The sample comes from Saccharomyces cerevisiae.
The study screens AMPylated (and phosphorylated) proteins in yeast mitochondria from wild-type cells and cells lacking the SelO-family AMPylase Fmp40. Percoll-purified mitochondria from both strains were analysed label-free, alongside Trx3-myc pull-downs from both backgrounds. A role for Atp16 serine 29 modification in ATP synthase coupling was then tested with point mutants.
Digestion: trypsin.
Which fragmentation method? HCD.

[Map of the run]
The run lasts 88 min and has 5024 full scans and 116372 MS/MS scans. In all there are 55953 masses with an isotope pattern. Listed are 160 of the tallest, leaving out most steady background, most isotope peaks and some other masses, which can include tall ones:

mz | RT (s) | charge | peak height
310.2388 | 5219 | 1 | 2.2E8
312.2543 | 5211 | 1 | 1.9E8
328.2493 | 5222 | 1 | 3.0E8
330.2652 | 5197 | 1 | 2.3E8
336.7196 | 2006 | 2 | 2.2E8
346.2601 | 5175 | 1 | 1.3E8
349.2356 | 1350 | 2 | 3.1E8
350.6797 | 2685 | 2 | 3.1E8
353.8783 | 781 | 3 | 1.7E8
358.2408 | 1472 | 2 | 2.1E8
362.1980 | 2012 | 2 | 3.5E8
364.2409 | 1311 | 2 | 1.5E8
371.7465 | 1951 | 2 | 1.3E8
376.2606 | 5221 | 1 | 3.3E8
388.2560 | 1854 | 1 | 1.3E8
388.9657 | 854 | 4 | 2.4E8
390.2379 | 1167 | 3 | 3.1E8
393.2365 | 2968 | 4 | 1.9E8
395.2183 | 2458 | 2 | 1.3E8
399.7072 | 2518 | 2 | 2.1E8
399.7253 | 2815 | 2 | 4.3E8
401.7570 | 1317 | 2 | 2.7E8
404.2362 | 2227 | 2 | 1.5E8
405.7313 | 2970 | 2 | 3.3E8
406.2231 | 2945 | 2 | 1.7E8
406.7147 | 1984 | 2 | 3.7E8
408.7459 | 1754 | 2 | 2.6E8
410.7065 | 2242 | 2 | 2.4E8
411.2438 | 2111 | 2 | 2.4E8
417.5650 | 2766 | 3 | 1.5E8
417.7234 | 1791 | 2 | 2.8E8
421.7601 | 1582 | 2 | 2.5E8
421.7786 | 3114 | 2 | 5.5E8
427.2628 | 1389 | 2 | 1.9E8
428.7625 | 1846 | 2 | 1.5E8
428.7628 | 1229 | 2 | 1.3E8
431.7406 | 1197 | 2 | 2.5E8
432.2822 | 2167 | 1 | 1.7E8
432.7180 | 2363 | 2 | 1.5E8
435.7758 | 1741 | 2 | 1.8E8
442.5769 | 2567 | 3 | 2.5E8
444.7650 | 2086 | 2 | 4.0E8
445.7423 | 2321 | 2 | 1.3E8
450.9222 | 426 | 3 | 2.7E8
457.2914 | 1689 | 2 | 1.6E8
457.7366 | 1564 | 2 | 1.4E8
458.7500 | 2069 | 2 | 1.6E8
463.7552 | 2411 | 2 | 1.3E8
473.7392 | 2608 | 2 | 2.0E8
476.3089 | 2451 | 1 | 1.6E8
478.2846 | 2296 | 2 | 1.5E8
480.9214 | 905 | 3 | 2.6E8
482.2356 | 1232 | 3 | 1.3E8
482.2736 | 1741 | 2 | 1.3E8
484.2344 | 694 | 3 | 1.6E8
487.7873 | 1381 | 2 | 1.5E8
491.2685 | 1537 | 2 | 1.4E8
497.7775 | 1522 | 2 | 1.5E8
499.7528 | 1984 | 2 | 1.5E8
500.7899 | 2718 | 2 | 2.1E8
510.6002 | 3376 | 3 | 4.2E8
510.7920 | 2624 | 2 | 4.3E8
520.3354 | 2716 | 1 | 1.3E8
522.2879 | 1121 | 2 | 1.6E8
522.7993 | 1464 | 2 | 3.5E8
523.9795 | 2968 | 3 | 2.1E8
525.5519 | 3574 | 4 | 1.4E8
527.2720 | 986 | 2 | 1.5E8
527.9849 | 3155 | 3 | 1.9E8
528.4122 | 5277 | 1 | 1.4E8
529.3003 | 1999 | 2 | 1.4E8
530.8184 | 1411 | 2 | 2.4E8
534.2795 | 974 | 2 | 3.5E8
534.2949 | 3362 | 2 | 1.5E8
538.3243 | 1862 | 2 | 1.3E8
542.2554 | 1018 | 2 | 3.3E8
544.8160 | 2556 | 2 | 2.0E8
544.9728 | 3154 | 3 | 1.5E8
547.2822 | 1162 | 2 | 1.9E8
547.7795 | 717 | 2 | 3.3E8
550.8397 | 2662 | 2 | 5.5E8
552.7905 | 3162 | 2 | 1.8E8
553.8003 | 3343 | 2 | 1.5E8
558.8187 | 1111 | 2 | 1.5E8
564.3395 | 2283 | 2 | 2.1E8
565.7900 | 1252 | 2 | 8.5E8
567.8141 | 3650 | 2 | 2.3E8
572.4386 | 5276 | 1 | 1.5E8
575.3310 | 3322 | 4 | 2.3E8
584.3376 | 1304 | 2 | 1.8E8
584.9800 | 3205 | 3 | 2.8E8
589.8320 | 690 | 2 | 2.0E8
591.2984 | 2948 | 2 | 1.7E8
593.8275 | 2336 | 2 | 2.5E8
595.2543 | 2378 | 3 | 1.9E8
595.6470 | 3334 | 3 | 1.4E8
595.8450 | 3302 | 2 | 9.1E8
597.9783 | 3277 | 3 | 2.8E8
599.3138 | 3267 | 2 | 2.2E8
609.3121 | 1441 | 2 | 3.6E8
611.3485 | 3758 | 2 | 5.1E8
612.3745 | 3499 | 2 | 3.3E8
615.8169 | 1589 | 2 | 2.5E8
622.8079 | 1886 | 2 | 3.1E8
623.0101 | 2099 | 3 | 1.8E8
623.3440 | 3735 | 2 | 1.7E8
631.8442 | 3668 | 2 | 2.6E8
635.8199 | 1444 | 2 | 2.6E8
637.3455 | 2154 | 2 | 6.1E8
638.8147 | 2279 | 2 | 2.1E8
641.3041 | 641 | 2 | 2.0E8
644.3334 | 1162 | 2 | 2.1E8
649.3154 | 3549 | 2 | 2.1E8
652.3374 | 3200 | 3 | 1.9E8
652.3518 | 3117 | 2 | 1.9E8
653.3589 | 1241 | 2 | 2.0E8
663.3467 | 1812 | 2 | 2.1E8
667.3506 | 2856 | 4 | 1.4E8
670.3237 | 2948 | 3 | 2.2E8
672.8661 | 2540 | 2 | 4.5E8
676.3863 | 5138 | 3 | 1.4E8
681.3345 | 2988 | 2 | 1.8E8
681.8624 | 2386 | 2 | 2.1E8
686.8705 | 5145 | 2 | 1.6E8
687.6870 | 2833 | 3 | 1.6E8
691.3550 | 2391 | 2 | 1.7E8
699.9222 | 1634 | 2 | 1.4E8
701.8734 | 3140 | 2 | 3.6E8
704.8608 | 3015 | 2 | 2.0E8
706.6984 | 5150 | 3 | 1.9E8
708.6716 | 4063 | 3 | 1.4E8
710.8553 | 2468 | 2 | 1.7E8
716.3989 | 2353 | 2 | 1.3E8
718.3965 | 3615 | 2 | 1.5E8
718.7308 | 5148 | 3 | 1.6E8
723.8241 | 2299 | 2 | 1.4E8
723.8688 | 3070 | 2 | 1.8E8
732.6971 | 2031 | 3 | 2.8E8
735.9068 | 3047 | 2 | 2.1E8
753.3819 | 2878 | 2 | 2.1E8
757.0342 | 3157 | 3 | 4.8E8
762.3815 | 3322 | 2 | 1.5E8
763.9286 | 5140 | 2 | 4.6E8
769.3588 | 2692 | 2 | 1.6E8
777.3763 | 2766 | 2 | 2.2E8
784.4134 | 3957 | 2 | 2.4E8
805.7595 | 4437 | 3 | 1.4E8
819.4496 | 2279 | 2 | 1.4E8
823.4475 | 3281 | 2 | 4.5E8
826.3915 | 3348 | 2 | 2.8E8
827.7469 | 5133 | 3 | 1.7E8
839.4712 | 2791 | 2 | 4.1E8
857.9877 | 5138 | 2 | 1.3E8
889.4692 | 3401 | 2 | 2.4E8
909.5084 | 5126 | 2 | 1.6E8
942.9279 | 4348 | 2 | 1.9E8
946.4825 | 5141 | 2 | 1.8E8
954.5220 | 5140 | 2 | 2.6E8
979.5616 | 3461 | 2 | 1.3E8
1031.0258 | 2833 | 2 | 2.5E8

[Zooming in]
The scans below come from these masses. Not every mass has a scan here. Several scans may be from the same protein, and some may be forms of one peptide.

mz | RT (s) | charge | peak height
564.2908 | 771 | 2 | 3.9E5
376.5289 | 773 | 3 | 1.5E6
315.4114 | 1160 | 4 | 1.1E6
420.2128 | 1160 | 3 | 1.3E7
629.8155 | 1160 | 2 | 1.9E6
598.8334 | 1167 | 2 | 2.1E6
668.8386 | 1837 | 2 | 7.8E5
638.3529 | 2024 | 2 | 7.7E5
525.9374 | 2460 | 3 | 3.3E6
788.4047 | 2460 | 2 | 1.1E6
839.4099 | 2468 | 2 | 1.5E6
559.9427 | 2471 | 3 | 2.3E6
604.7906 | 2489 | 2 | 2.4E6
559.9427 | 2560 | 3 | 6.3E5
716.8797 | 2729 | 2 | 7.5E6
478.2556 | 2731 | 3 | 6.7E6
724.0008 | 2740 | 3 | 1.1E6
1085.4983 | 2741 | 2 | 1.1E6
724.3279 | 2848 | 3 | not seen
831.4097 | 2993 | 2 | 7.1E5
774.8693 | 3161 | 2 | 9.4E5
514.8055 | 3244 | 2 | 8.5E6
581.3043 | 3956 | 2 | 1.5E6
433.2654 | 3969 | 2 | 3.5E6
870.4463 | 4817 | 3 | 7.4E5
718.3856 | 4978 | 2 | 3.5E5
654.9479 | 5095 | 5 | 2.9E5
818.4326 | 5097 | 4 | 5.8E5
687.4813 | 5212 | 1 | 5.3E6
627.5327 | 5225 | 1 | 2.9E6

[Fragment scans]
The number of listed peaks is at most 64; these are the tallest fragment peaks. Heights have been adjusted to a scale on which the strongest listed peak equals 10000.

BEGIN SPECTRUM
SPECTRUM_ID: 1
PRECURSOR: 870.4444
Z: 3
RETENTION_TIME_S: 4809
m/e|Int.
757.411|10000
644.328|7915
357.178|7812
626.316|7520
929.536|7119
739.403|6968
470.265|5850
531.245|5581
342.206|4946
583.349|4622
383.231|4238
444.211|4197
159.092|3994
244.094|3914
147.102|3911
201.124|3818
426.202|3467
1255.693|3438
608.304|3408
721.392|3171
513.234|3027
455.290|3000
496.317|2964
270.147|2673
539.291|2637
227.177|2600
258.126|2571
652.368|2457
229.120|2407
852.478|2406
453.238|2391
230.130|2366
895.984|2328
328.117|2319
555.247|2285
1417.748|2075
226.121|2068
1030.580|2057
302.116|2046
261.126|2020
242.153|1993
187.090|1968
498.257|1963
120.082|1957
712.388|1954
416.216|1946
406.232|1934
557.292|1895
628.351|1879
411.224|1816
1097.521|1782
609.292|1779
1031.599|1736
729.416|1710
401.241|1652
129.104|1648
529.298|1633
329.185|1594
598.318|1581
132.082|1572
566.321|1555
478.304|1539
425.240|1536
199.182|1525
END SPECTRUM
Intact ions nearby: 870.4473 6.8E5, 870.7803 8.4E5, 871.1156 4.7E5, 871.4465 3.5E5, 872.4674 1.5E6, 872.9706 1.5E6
Fragment annotation:
m/z 406.232: y4
m/z 929.536: y9
m/z 1030.580: y10
m/z 1255.693: y12
m/z 628.351: y12++
m/z 258.126: b2
m/z 129.104: y1-H2O
m/z 230.130: a2
m/z 159.092: W immonium
Shortlist:
1) AWPDDAGVLSLNDPQTPAELISATK (60%)
Protein: MIOREX complex component 3 (MRX3, P38172), if the peptide is right

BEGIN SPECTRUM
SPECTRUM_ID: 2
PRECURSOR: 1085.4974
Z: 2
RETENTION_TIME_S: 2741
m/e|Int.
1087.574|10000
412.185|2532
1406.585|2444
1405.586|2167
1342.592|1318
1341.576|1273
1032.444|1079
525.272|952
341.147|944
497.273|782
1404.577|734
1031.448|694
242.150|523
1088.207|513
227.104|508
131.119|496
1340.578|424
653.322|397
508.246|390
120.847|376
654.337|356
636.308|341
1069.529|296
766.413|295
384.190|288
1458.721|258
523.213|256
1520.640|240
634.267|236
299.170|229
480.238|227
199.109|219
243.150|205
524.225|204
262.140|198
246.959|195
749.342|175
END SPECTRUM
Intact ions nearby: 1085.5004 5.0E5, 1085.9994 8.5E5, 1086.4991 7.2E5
Fragment annotation:
m/z 262.140: y2
m/z 634.267: y6
m/z 1031.448: y9
m/z 1404.577: y12
m/z 242.150: b2
m/z 653.322: b6
m/z 766.413: b7
m/z 1340.578: y12-CH4SO
m/z 636.308: b6-NH3
Shortlist:
1) LQPENAIPM[+15.9949]EPWNGEADDK (90%)
Protein: Mitochondrial import inner membrane translocase subunit TIM50 (TIM50, Q02776)

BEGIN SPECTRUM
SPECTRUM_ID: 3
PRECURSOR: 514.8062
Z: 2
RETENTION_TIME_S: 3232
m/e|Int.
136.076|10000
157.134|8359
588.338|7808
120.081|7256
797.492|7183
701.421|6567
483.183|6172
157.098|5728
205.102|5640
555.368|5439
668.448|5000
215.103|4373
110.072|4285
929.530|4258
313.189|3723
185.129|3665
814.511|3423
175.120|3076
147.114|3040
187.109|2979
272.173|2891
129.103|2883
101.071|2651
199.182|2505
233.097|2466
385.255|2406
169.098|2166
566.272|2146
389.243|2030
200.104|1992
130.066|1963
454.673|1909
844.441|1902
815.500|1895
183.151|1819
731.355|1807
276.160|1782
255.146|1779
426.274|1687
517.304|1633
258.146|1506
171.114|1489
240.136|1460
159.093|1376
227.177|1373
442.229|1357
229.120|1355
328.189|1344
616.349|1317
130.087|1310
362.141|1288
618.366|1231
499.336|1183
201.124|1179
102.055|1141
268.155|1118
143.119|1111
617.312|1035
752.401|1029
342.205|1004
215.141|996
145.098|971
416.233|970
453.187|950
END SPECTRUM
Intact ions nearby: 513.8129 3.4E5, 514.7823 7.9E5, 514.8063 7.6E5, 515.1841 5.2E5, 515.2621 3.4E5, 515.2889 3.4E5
Fragment annotation:
m/z 147.114: y1
m/z 276.160: y2
m/z 389.243: y3
m/z 517.304: y4
m/z 588.338: y5
m/z 701.421: y6
m/z 814.511: y7
m/z 929.530: y8
m/z 215.103: b2
m/z 328.189: b3
m/z 129.103: y1-H2O
m/z 130.087: y1-NH3
m/z 258.146: y2-H2O
m/z 342.205: y6-H2O++
m/z 797.492: y7-NH3
m/z 187.109: a2
m/z 313.189: internal LAQ
m/z 426.274: internal ILAQ
m/z 442.229: internal AQIE
m/z 101.071: Q immonium
m/z 102.055: E immonium
Shortlist:
1) VDILAQIEK (99%)
Protein: MIOREX complex component 3 (MRX3, P38172)

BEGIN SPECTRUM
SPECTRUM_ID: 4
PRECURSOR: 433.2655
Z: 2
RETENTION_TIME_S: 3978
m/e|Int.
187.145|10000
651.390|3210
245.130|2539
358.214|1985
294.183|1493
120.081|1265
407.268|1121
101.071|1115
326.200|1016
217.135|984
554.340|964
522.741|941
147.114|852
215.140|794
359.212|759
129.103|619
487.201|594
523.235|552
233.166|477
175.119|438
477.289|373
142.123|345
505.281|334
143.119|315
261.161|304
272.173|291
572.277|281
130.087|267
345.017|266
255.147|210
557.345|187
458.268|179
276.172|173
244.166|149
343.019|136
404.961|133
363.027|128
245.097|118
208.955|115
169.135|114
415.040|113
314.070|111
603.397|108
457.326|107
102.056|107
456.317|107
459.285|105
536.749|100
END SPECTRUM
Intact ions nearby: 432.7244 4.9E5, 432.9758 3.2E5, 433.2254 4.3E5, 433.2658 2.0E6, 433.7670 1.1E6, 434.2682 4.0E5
Fragment annotation:
m/z 147.114: y1
m/z 294.183: y2
m/z 407.268: y3
m/z 554.340: y4
m/z 651.390: y5
m/z 326.200: y5++
m/z 215.140: b2
m/z 129.103: y1-H2O
m/z 130.087: y1-NH3
m/z 276.172: y2-H2O
m/z 187.145: a2
m/z 217.135: internal PF-CO
m/z 233.166: internal FL-CO
m/z 245.130: internal PF
m/z 261.161: internal FL
m/z 358.214: internal IPF
m/z 505.281: internal PFLF
m/z 120.081: F immonium
Shortlist:
1) TIPFLFK (99%)
Protein: MIOREX complex component 3 (MRX3, P38172)

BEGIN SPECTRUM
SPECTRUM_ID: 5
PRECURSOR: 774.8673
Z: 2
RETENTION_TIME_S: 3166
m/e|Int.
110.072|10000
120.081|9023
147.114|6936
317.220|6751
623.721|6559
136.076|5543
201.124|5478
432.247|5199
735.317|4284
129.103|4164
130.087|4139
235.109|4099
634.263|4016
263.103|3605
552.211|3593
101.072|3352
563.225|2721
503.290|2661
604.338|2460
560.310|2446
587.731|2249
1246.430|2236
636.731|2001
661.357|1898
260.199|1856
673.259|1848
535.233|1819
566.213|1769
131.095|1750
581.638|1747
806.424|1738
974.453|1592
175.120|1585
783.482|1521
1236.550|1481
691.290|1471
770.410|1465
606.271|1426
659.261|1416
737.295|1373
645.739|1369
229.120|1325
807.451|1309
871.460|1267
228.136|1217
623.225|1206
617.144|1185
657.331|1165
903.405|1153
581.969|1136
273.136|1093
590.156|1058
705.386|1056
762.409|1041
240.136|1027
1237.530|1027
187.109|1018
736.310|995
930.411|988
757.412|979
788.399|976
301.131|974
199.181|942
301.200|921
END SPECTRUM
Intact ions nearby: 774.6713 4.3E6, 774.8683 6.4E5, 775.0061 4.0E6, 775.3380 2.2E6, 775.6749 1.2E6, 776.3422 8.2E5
Fragment annotation:
m/z 147.114: y1
m/z 657.331: y5
m/z 770.410: y6
m/z 871.460: y7
m/z 229.120: b2
m/z 129.103: y1-H2O
m/z 130.087: y1-NH3
m/z 201.124: a2
m/z 136.076: Y immonium
Shortlist:
1) DIDNGYTLSLM[+15.9949]YK (90%)
Protein: Mitochondrial import inner membrane translocase subunit TIM50 (TIM50, Q02776)

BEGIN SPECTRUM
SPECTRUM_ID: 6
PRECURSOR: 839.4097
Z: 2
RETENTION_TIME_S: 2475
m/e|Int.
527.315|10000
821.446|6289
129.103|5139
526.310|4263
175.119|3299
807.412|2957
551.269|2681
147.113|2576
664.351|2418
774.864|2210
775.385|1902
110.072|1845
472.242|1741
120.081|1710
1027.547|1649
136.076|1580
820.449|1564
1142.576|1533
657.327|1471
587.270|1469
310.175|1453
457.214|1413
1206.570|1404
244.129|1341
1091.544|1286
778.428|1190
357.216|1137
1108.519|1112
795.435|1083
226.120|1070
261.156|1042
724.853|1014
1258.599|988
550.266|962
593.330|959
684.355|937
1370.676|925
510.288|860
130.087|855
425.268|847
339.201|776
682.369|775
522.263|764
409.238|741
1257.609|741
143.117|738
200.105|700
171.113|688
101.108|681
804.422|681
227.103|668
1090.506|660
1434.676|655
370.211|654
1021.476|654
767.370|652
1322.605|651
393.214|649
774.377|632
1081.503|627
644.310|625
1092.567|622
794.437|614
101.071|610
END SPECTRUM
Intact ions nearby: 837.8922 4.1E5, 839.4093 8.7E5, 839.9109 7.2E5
Fragment annotation:
m/z 147.113: y1
m/z 310.175: y2
m/z 457.214: y3
m/z 657.327: y5
m/z 1091.544: y9
m/z 1206.570: y10
m/z 1434.676: y12
m/z 244.129: b2
m/z 357.216: b3
m/z 472.242: b4
m/z 587.270: b5
m/z 1021.476: b9
m/z 1108.519: b10
m/z 129.103: y1-H2O
m/z 130.087: y1-NH3
m/z 393.214: y3-CH4SO
m/z 593.330: y5-CH4SO
m/z 1027.547: y9-CH4SO
m/z 1142.576: y10-CH4SO
m/z 1370.676: y12-CH4SO
m/z 226.120: b2-H2O
m/z 227.103: b2-NH3
m/z 339.201: b3-H2O
m/z 1090.506: b10-H2O
m/z 101.108: a1
m/z 807.412: precursor-CH4SO++
m/z 136.076: Y immonium
Shortlist:
1) KDIDN[+0.9840]GYTLSLM[+15.9949]YK (99%)
Protein: Mitochondrial import inner membrane translocase subunit TIM50 (TIM50, Q02776)

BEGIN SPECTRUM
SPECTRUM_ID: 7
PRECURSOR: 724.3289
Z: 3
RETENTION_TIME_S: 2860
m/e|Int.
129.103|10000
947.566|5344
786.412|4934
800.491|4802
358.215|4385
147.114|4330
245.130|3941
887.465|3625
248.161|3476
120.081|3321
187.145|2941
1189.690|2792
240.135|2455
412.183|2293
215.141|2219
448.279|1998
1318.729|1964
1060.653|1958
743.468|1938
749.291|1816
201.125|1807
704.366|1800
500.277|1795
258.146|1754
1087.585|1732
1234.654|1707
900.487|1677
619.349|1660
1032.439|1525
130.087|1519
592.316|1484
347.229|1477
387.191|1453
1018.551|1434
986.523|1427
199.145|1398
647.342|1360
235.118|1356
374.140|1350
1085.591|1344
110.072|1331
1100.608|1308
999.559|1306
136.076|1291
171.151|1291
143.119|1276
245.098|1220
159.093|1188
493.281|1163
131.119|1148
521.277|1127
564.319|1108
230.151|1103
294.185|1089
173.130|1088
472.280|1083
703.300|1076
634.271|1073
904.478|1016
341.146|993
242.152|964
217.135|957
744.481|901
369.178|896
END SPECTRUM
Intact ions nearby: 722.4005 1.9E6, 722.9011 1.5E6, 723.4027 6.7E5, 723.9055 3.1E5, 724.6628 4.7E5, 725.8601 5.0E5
Relative to scan 2, the neutral mass is about 0.98 Da heavier. Recurring here: that scan's b2 and y6. Shifted by that mass: scan 2's y9 to 1032.439.
Fragment annotation:
m/z 147.114: y1
m/z 634.271: y6
m/z 749.291: y7
m/z 1032.439: y9
m/z 703.300: y12++
m/z 242.152: b2
m/z 129.103: y1-H2O
m/z 130.087: y1-NH3
m/z 159.093: W immonium
Shortlist:
1) LQPENAIPM[+15.9949]EPWN[+0.9840]GEADDK (55%)
Protein: Mitochondrial import inner membrane translocase subunit TIM50 (TIM50, Q02776), if the peptide is right

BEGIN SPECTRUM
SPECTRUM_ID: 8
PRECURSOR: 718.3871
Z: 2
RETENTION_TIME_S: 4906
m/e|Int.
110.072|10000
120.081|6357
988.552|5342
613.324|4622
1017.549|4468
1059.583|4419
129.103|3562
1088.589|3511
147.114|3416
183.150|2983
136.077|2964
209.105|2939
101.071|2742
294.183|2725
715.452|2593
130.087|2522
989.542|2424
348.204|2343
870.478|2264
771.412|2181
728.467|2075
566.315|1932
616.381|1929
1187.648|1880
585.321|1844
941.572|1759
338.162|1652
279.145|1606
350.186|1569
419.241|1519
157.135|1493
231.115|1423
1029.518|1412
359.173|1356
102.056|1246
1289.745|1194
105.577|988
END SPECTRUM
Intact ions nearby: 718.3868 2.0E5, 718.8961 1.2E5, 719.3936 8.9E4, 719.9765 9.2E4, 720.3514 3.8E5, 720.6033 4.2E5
Fragment annotation:
m/z 147.114: y1
m/z 294.183: y2
m/z 771.412: y6
m/z 870.478: y7
m/z 1017.549: y8
m/z 1088.589: y9
m/z 613.324: y10++
m/z 348.204: b3
m/z 419.241: b4
m/z 566.315: b5
m/z 1029.518: b9
m/z 129.103: y1-H2O
m/z 130.087: y1-NH3
m/z 183.150: a2
m/z 209.105: internal HA
m/z 110.072: H immonium
m/z 120.081: F immonium
m/z 136.077: Y immonium
Shortlist:
1) PIHAFVSYNLFK (90%)
Protein: Mitochondrial import inner membrane translocase subunit TIM50 (TIM50, Q02776)

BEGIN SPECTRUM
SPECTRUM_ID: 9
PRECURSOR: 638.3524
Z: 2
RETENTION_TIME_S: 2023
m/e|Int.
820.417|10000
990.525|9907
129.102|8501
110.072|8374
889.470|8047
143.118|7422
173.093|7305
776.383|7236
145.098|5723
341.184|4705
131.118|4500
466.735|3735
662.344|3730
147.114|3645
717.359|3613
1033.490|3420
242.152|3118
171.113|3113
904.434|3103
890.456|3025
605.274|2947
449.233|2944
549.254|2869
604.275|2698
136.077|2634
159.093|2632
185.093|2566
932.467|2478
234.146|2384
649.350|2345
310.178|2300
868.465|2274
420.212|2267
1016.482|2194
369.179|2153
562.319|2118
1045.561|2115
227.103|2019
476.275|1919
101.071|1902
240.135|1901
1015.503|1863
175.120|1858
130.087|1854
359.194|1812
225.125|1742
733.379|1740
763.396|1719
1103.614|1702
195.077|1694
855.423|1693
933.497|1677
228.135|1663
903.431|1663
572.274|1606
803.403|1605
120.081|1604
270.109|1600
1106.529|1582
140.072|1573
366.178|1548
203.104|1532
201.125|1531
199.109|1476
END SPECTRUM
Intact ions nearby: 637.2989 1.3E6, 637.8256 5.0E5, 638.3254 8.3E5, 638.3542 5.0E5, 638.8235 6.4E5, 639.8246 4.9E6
Fragment annotation:
m/z 147.114: y1
m/z 449.233: y5
m/z 562.319: y6
m/z 649.350: y7
m/z 763.396: y8
m/z 820.417: y9
m/z 933.497: y10
m/z 990.525: y11
m/z 1103.614: y12
m/z 173.093: b2
m/z 129.102: y1-H2O
m/z 130.087: y1-NH3
m/z 803.403: y9-NH3
m/z 145.098: a2
m/z 228.135: internal GLG
m/z 242.152: internal ALG
Shortlist:
1) TALGLGNSLGGSTK (99%)
Protein: Mitochondrial import inner membrane translocase subunit TIM50 (TIM50, Q02776)

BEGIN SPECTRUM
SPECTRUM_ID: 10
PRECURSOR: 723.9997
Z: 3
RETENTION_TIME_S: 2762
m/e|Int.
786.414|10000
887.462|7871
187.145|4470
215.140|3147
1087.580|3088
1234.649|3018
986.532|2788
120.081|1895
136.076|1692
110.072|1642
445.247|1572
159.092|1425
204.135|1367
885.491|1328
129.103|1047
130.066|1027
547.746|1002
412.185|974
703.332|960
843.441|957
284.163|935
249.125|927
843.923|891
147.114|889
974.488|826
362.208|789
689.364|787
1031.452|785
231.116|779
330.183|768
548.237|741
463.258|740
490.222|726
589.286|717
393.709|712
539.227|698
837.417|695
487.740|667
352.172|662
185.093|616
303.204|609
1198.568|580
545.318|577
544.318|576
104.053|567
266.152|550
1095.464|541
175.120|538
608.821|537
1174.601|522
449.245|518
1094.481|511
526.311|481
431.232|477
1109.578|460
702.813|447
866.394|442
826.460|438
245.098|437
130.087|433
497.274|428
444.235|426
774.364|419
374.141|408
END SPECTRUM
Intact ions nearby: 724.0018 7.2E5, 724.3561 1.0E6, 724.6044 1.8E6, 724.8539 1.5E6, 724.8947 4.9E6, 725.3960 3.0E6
Fragment annotation:
m/z 147.114: y1
m/z 1031.452: y9
m/z 129.103: y1-H2O
m/z 130.087: y1-NH3
m/z 104.053: M immonium
m/z 159.092: W immonium
Shortlist:
1) LQPENAIPM[+15.9949]EPWNGEADDK (60%)
Protein: Mitochondrial import inner membrane translocase subunit TIM50 (TIM50, Q02776), if the peptide is right

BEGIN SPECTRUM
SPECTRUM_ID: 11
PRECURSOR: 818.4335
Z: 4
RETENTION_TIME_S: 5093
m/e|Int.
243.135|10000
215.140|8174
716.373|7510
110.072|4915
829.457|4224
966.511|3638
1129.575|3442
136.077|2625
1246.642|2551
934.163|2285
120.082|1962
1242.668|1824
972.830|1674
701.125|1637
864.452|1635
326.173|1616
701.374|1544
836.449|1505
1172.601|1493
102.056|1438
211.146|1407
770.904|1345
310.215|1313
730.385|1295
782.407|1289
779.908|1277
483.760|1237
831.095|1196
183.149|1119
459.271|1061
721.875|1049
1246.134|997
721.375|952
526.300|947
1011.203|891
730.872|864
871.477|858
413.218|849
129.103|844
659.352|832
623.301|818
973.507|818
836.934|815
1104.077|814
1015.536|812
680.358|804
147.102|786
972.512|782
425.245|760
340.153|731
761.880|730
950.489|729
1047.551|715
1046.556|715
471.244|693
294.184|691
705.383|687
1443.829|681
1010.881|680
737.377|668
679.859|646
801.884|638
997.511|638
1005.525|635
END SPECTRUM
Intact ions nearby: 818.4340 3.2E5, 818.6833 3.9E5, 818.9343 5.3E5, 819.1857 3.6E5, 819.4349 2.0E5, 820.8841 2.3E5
Fragment annotation:
m/z 459.271: y4
m/z 659.352: y6
m/z 716.373: y7
m/z 829.457: y8
m/z 966.511: y9
m/z 483.760: y9++
m/z 1129.575: y10
m/z 1242.668: y11
m/z 871.477: y16++
m/z 1046.556: y19++
m/z 1104.077: y20++
m/z 1172.601: y21++
m/z 1246.134: y22++
m/z 831.095: y22+++
m/z 934.163: y25+++
m/z 972.512: y26+++
m/z 243.135: b2
m/z 471.244: b4
m/z 215.140: a2
m/z 183.149: internal PL-CO
m/z 211.146: internal PL
m/z 310.215: internal PLV
m/z 326.173: internal IDP
m/z 425.245: internal DPLV
m/z 102.056: E immonium
m/z 110.072: H immonium
m/z 120.082: F immonium
m/z 136.077: Y immonium
m/z 1246.642: y22++ isotope
Shortlist:
1) LEIDPLVFHDVNHGELTVIYHLGAELGNR (99%)
Protein: MIOREX complex component 3 (MRX3, P38172)

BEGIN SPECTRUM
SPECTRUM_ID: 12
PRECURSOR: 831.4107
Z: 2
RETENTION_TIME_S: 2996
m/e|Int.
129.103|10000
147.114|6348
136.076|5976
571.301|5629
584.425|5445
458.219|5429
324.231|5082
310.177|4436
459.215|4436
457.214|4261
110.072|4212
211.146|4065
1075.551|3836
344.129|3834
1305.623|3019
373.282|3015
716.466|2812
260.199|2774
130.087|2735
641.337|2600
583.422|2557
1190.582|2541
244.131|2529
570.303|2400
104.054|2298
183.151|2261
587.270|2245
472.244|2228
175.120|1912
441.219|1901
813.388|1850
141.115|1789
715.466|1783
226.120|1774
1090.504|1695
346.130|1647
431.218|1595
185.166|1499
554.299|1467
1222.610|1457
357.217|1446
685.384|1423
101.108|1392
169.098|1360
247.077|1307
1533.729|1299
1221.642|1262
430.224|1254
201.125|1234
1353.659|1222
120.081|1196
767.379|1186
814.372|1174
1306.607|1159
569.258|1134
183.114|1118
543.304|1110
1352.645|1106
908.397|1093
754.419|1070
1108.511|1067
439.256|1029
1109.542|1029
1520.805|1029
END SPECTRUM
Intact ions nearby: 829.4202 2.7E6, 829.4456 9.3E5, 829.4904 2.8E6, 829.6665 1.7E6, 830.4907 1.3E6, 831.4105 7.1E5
Compared with scan 6, this peptide measures about 16.00 Da lighter. Shared peaks include that scan's b2, b3, b4, b5, b10, y1 and y2. Shifted by that mass: scan 6's y3 to 441.219, y5 to 641.337, y9 to 1075.551, y10 to 1190.582.
Fragment annotation:
m/z 147.114: y1
m/z 310.177: y2
m/z 441.219: y3
m/z 554.299: y4
m/z 641.337: y5
m/z 754.419: y6
m/z 1075.551: y9
m/z 1190.582: y10
m/z 1305.623: y11
m/z 1533.729: y13
m/z 244.131: b2
m/z 357.217: b3
m/z 472.244: b4
m/z 587.270: b5
m/z 908.397: b8
m/z 1108.511: b10
m/z 1352.645: b12
m/z 129.103: y1-H2O
m/z 130.087: y1-NH3
m/z 226.120: b2-H2O
m/z 569.258: b5-H2O
m/z 1090.504: b10-H2O
m/z 101.108: a1
m/z 104.054: M immonium
m/z 136.076: Y immonium
m/z 1353.659: b12 isotope
Shortlist:
1) KDIDN[+0.9840]GYTLSLMYK (99%)
Protein: Mitochondrial import inner membrane translocase subunit TIM50 (TIM50, Q02776)

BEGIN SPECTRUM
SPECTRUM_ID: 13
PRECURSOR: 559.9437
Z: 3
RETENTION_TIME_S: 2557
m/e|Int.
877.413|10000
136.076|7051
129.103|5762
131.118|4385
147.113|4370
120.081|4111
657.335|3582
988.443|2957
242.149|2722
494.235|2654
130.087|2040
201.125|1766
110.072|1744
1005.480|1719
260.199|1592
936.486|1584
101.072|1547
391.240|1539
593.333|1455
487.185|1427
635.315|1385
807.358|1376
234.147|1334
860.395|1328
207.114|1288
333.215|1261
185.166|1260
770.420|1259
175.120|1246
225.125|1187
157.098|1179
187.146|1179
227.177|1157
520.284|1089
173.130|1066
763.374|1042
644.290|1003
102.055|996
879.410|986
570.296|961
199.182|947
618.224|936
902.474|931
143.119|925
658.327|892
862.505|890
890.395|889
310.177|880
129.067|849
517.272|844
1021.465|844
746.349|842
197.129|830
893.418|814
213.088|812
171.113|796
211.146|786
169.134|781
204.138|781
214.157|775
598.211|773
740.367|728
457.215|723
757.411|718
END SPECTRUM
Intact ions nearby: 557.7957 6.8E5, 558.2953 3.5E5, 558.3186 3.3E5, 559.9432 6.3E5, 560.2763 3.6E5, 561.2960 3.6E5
Same neutral mass as scan 6, at another charge. Shared peaks include that scan's y1, y2, y3 and y5.
Fragment annotation:
m/z 147.113: y1
m/z 310.177: y2
m/z 457.215: y3
m/z 570.296: y4
m/z 657.335: y5
m/z 770.420: y6
m/z 644.290: b6
m/z 807.358: b7
m/z 129.103: y1-H2O
m/z 130.087: y1-NH3
m/z 593.333: y5-CH4SO
m/z 890.395: b8-H2O
m/z 136.076: Y immonium
Shortlist:
1) KDIDN[+0.9840]GYTLSLM[+15.9949]YK (90%)
Protein: Mitochondrial import inner membrane translocase subunit TIM50 (TIM50, Q02776)

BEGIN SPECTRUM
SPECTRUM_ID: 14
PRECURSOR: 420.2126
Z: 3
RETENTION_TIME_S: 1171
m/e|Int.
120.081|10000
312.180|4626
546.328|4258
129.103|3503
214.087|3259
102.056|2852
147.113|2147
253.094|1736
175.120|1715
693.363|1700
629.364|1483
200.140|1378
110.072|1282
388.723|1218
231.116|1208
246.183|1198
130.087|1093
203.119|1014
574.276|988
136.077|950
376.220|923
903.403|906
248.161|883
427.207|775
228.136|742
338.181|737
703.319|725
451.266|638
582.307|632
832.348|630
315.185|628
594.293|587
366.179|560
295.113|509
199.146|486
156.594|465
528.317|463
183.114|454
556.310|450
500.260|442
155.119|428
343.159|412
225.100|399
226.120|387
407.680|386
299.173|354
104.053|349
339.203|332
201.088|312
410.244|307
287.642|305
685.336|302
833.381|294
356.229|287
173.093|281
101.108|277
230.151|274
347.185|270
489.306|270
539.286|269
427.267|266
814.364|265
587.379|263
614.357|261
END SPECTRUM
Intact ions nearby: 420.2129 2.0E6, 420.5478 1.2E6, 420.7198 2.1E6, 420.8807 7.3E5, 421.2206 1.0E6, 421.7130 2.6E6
Fragment annotation:
m/z 175.120: y1
m/z 312.180: y2
m/z 156.594: y2++
m/z 427.207: y3
m/z 574.276: y4
m/z 287.642: y4++
m/z 703.319: y5
m/z 903.403: y7
m/z 356.229: b3
m/z 427.267: b4
m/z 556.310: b5
m/z 343.159: y5-H2O++
m/z 407.680: y6-H2O++
m/z 226.120: b2-NH3
m/z 339.203: b3-NH3
m/z 410.244: b4-NH3
m/z 539.286: b5-NH3
m/z 101.108: a1
m/z 528.317: a5
m/z 299.173: internal NLA
m/z 102.056: E immonium
m/z 110.072: H immonium
m/z 120.081: F immonium
Shortlist:
1) KNLAEEFDHR (99%)
Protein: Mitochondrial import inner membrane translocase subunit TIM50 (TIM50, Q02776)

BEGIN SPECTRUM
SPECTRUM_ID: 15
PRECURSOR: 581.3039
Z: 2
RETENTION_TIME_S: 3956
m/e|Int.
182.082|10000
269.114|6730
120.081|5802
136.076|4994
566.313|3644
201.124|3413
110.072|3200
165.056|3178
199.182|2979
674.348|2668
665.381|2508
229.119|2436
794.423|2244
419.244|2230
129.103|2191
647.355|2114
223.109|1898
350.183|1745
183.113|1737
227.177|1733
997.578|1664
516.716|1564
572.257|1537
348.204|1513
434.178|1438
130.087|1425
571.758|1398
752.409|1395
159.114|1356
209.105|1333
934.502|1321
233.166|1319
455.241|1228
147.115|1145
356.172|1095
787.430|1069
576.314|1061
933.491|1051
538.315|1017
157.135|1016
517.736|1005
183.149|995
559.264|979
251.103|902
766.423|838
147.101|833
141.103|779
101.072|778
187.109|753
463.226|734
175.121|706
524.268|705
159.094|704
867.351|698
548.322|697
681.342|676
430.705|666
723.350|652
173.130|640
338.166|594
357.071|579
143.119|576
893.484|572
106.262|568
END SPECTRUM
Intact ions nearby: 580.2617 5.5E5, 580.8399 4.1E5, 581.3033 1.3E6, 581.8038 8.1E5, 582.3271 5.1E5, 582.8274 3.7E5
Fragment annotation:
m/z 182.082: y1
m/z 269.114: y2
m/z 723.350: y6
m/z 933.491: y8
m/z 229.119: b2
m/z 576.314: b5
m/z 647.355: b6
m/z 794.423: b7
m/z 893.484: b8
m/z 251.103: y2-H2O
m/z 201.124: a2
m/z 548.322: a5
m/z 766.423: a7
m/z 159.114: internal VS-CO
m/z 187.109: internal VS
m/z 209.105: internal HA
m/z 348.204: internal PIH
m/z 356.172: internal HAF
m/z 419.244: internal PIHA
m/z 455.241: internal HAFV
m/z 566.313: internal PIHAF
m/z 665.381: internal PIHAFV
m/z 110.072: H immonium
m/z 120.081: F immonium
m/z 136.076: Y immonium
Shortlist:
1) LDPIHAFVSY (99%)
Protein: Mitochondrial import inner membrane translocase subunit TIM50 (TIM50, Q02776)

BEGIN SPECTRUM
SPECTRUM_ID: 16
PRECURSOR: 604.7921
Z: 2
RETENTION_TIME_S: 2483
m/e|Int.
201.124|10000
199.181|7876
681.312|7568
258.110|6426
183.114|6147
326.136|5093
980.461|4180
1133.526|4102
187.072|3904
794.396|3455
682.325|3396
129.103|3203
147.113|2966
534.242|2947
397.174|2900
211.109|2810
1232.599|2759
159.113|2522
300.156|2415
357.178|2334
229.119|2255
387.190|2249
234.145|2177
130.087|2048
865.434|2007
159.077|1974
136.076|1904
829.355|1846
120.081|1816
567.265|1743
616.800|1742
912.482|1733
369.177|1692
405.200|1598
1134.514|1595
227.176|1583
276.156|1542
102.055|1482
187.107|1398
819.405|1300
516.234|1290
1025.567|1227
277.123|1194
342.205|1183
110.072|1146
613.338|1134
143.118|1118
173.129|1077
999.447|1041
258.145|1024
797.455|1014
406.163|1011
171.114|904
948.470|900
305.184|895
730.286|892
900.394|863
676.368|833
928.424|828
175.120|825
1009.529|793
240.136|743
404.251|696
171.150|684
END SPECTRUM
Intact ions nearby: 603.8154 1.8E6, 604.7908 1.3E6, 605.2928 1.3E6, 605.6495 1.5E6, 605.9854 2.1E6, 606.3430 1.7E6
Fragment annotation:
m/z 147.113: y1
m/z 276.156: y2
m/z 405.200: y3
m/z 534.242: y4
m/z 681.312: y5
m/z 794.396: y6
m/z 865.434: y7
m/z 980.461: y8
m/z 229.119: b2
m/z 129.103: y1-H2O
m/z 130.087: y1-NH3
m/z 258.145: y2-H2O
m/z 387.190: y3-H2O
m/z 516.234: y4-H2O
m/z 211.109: b2-H2O
m/z 326.136: b3-H2O
m/z 397.174: b4-H2O
m/z 102.055: a1
m/z 201.124: a2
m/z 159.077: internal DA-CO
m/z 187.072: internal DA
m/z 300.156: internal DAL
m/z 406.163: internal FEE
m/z 120.081: F immonium
Shortlist:
1) EVDALFEEEK (99%)
Protein: Mitochondrial import inner membrane translocase subunit TIM50 (TIM50, Q02776)

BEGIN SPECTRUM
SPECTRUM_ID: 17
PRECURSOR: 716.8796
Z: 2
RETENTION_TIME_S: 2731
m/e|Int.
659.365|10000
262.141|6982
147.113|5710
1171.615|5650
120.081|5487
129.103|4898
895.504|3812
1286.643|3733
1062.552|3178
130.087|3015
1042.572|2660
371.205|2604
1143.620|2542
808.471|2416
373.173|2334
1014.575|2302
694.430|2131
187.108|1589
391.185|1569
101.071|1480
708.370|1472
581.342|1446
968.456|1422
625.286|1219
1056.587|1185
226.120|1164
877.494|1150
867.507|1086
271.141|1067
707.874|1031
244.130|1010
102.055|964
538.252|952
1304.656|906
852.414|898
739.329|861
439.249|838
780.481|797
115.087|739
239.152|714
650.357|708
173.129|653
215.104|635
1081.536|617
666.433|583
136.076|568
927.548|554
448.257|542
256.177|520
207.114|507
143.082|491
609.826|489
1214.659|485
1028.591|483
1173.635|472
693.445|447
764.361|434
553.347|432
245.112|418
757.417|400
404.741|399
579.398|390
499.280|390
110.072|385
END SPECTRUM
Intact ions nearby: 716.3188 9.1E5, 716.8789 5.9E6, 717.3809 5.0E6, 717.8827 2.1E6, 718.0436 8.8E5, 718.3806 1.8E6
Fragment annotation:
m/z 147.113: y1
m/z 262.141: y2
m/z 391.185: y3
m/z 538.252: y4
m/z 625.286: y5
m/z 739.329: y6
m/z 852.414: y7
m/z 1062.552: y9
m/z 609.826: y10++
m/z 659.365: y11++
m/z 215.104: b2
m/z 371.205: b3
m/z 581.342: b5
m/z 694.430: b6
m/z 808.471: b7
m/z 404.741: b7++
m/z 895.504: b8
m/z 448.257: b8++
m/z 1042.572: b9
m/z 1171.615: b10
m/z 1286.643: b11
m/z 129.103: y1-H2O
m/z 130.087: y1-NH3
m/z 244.130: y2-H2O
m/z 245.112: y2-NH3
m/z 373.173: y3-H2O
m/z 650.357: y11-H2O++
m/z 877.494: b8-H2O
m/z 439.249: b8-H2O++
m/z 187.108: a2
m/z 553.347: a5
m/z 666.433: a6
m/z 780.481: a7
m/z 867.507: a8
m/z 1014.575: a9
m/z 1143.620: a10
m/z 707.874: precursor-H2O++
m/z 708.370: precursor-NH3++
m/z 256.177: internal VR
m/z 102.055: E immonium
m/z 120.081: F immonium
Shortlist:
1) DVRPILNSFEDK (99%)
Protein: Mitochondrial import inner membrane translocase subunit TIM50 (TIM50, Q02776)

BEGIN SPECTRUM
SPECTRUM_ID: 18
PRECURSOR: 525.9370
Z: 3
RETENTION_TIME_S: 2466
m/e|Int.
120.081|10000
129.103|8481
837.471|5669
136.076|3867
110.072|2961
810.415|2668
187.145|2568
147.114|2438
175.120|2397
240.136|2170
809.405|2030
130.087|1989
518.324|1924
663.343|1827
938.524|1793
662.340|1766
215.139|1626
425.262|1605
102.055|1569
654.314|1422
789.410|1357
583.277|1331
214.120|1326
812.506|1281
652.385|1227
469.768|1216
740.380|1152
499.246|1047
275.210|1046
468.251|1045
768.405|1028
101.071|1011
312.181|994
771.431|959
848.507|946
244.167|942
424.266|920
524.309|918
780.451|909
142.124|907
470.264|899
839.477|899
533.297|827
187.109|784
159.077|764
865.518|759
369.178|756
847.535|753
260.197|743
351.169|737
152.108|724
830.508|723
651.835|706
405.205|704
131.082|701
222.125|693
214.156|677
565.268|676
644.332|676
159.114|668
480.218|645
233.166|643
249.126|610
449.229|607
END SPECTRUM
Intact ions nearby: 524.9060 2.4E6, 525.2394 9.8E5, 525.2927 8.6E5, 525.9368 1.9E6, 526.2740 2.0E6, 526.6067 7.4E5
Fragment annotation:
m/z 147.114: y1
m/z 275.210: y2
m/z 533.297: y4
m/z 662.340: y5
m/z 809.405: y6
m/z 405.205: y6++
m/z 240.136: b2
m/z 369.178: b3
m/z 468.251: b4
m/z 583.277: b5
m/z 654.314: b6
m/z 129.103: y1-H2O
m/z 130.087: y1-NH3
m/z 644.332: y5-H2O
m/z 222.125: b2-H2O
m/z 351.169: b3-H2O
m/z 565.268: b5-H2O
m/z 449.229: b8-NH3++
m/z 101.071: Q immonium
m/z 102.055: E immonium
m/z 120.081: F immonium
Shortlist:
1) [-17.0265]-QKEVDALFEEEKK (99%)
Protein: Mitochondrial import inner membrane translocase subunit TIM50 (TIM50, Q02776)

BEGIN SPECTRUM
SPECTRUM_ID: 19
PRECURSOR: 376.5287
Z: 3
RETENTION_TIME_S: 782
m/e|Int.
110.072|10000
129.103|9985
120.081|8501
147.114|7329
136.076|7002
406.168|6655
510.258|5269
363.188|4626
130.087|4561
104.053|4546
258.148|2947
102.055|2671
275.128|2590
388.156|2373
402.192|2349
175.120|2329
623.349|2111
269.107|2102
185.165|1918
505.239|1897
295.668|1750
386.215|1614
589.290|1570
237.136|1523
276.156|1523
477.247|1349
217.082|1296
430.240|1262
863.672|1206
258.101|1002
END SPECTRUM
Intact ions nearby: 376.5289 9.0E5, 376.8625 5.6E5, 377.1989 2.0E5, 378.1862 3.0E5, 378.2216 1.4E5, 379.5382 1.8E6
Fragment annotation:
m/z 147.114: y1
m/z 276.156: y2
m/z 363.188: y3
m/z 510.258: y4
m/z 623.349: y5
m/z 430.240: y7++
m/z 269.107: b2
m/z 406.168: b3
m/z 505.239: b4
m/z 129.103: y1-H2O
m/z 130.087: y1-NH3
m/z 258.148: y2-H2O
m/z 388.156: b3-H2O
m/z 217.082: internal SE
m/z 237.136: internal HV
m/z 275.128: internal HH
m/z 102.055: E immonium
m/z 104.053: M immonium
m/z 110.072: H immonium
m/z 120.081: F immonium
Shortlist:
1) MHHVLFSEK (99%)
Protein: MIOREX complex component 3 (MRX3, P38172)

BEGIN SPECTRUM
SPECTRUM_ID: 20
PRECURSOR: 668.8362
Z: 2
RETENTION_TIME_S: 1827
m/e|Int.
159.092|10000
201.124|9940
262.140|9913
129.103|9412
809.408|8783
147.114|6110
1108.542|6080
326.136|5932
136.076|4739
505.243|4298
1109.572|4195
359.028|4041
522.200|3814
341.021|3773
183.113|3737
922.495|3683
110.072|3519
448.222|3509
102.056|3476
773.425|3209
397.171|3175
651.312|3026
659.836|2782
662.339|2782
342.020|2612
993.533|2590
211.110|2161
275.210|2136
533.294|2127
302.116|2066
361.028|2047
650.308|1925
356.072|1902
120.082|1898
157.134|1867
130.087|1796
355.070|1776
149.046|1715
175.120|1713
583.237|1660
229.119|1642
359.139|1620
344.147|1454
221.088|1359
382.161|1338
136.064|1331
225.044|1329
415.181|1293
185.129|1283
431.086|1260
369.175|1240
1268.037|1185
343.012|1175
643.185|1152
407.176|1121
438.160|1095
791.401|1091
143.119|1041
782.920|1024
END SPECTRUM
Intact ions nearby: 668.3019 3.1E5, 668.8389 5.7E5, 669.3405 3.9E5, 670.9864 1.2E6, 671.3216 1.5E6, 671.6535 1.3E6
Compared with scan 16, the neutral mass is about 128.09 Da heavier. The peaks in common include scan 16's b2 and y1. Moved by the same mass: that scan's y3 to 533.294 (y4 here), y4 to 662.339 (y5 here), y5 to 809.408 (y6 here), y6 to 922.495 (y7 here), y7 to 993.533 (y8 here).
Fragment annotation:
m/z 147.114: y1
m/z 275.210: y2
m/z 533.294: y4
m/z 662.339: y5
m/z 809.408: y6
m/z 922.495: y7
m/z 993.533: y8
m/z 229.119: b2
m/z 344.147: b3
m/z 415.181: b4
m/z 129.103: y1-H2O
m/z 130.087: y1-NH3
m/z 791.401: y6-H2O
m/z 211.110: b2-H2O
m/z 326.136: b3-H2O
m/z 397.171: b4-H2O
m/z 102.056: a1
m/z 201.124: a2
m/z 659.836: precursor-H2O++
m/z 120.082: F immonium
Shortlist:
1) EVDALFEEEKK (99%)
Protein: Mitochondrial import inner membrane translocase subunit TIM50 (TIM50, Q02776)

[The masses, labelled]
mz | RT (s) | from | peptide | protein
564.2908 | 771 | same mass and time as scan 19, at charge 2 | MHHVLFSEK | MRX3
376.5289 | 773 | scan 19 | MHHVLFSEK | MRX3
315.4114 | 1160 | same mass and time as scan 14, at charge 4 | KNLAEEFDHR | TIM50
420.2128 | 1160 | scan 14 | KNLAEEFDHR | TIM50
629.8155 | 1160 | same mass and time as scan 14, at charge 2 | KNLAEEFDHR | TIM50
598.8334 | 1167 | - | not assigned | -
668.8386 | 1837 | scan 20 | EVDALFEEEKK | TIM50
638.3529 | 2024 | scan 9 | TALGLGNSLGGSTK | TIM50
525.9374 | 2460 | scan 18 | [-17.0265]-QKEVDALFEEEKK | TIM50
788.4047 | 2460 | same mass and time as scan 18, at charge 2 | [-17.0265]-QKEVDALFEEEKK | TIM50
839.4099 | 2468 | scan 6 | KDIDN[+0.9840]GYTLSLM[+15.9949]YK | TIM50
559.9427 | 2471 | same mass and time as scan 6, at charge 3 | KDIDN[+0.9840]GYTLSLM[+15.9949]YK | TIM50
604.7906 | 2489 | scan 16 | EVDALFEEEK | TIM50
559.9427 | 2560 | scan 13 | KDIDN[+0.9840]GYTLSLM[+15.9949]YK | TIM50
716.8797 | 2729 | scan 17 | DVRPILNSFEDK | TIM50
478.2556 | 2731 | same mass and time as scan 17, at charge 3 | DVRPILNSFEDK | TIM50
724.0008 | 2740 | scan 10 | LQPENAIPM[+15.9949]EPWNGEADDK (uncertain) | TIM50, if the peptide is right
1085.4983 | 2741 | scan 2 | LQPENAIPM[+15.9949]EPWNGEADDK | TIM50
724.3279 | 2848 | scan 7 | LQPENAIPM[+15.9949]EPWN[+0.9840]GEADDK (uncertain) | TIM50, if the peptide is right
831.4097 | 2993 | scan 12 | KDIDN[+0.9840]GYTLSLMYK | TIM50
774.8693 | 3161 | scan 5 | DIDNGYTLSLM[+15.9949]YK | TIM50
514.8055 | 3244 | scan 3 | VDILAQIEK | MRX3
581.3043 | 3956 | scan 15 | LDPIHAFVSY | TIM50
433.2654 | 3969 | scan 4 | TIPFLFK | MRX3
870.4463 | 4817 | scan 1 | AWPDDAGVLSLNDPQTPAELISATK (uncertain) | MRX3, if the peptide is right
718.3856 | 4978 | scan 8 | PIHAFVSYNLFK | TIM50
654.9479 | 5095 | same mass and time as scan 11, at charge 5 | LEIDPLVFHDVNHGELTVIYHLGAELGNR | MRX3
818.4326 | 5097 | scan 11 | LEIDPLVFHDVNHGELTVIYHLGAELGNR | MRX3
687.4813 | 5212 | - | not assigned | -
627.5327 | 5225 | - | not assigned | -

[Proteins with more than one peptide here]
- Scans 2, 5, 6, 8, 9, 12, 13, 14, 15, 16, 17, 18 and 20: 11 peptides of Mitochondrial import inner membrane translocase subunit TIM50 (TIM50, Q02776). These scans cover residues 145-158, 252-265, 301-319, 337-358, 379-392 and 456-468 of its 476 residues. Scans 7 and 10 may belong here too.
- Scans 3, 4, 11 and 19: 4 peptides of MIOREX complex component 3 (MRX3, P38172). These scans cover residues 4-10, 67-75, 88-96 and 117-145 of its 270 residues. Scan 1 may belong here too.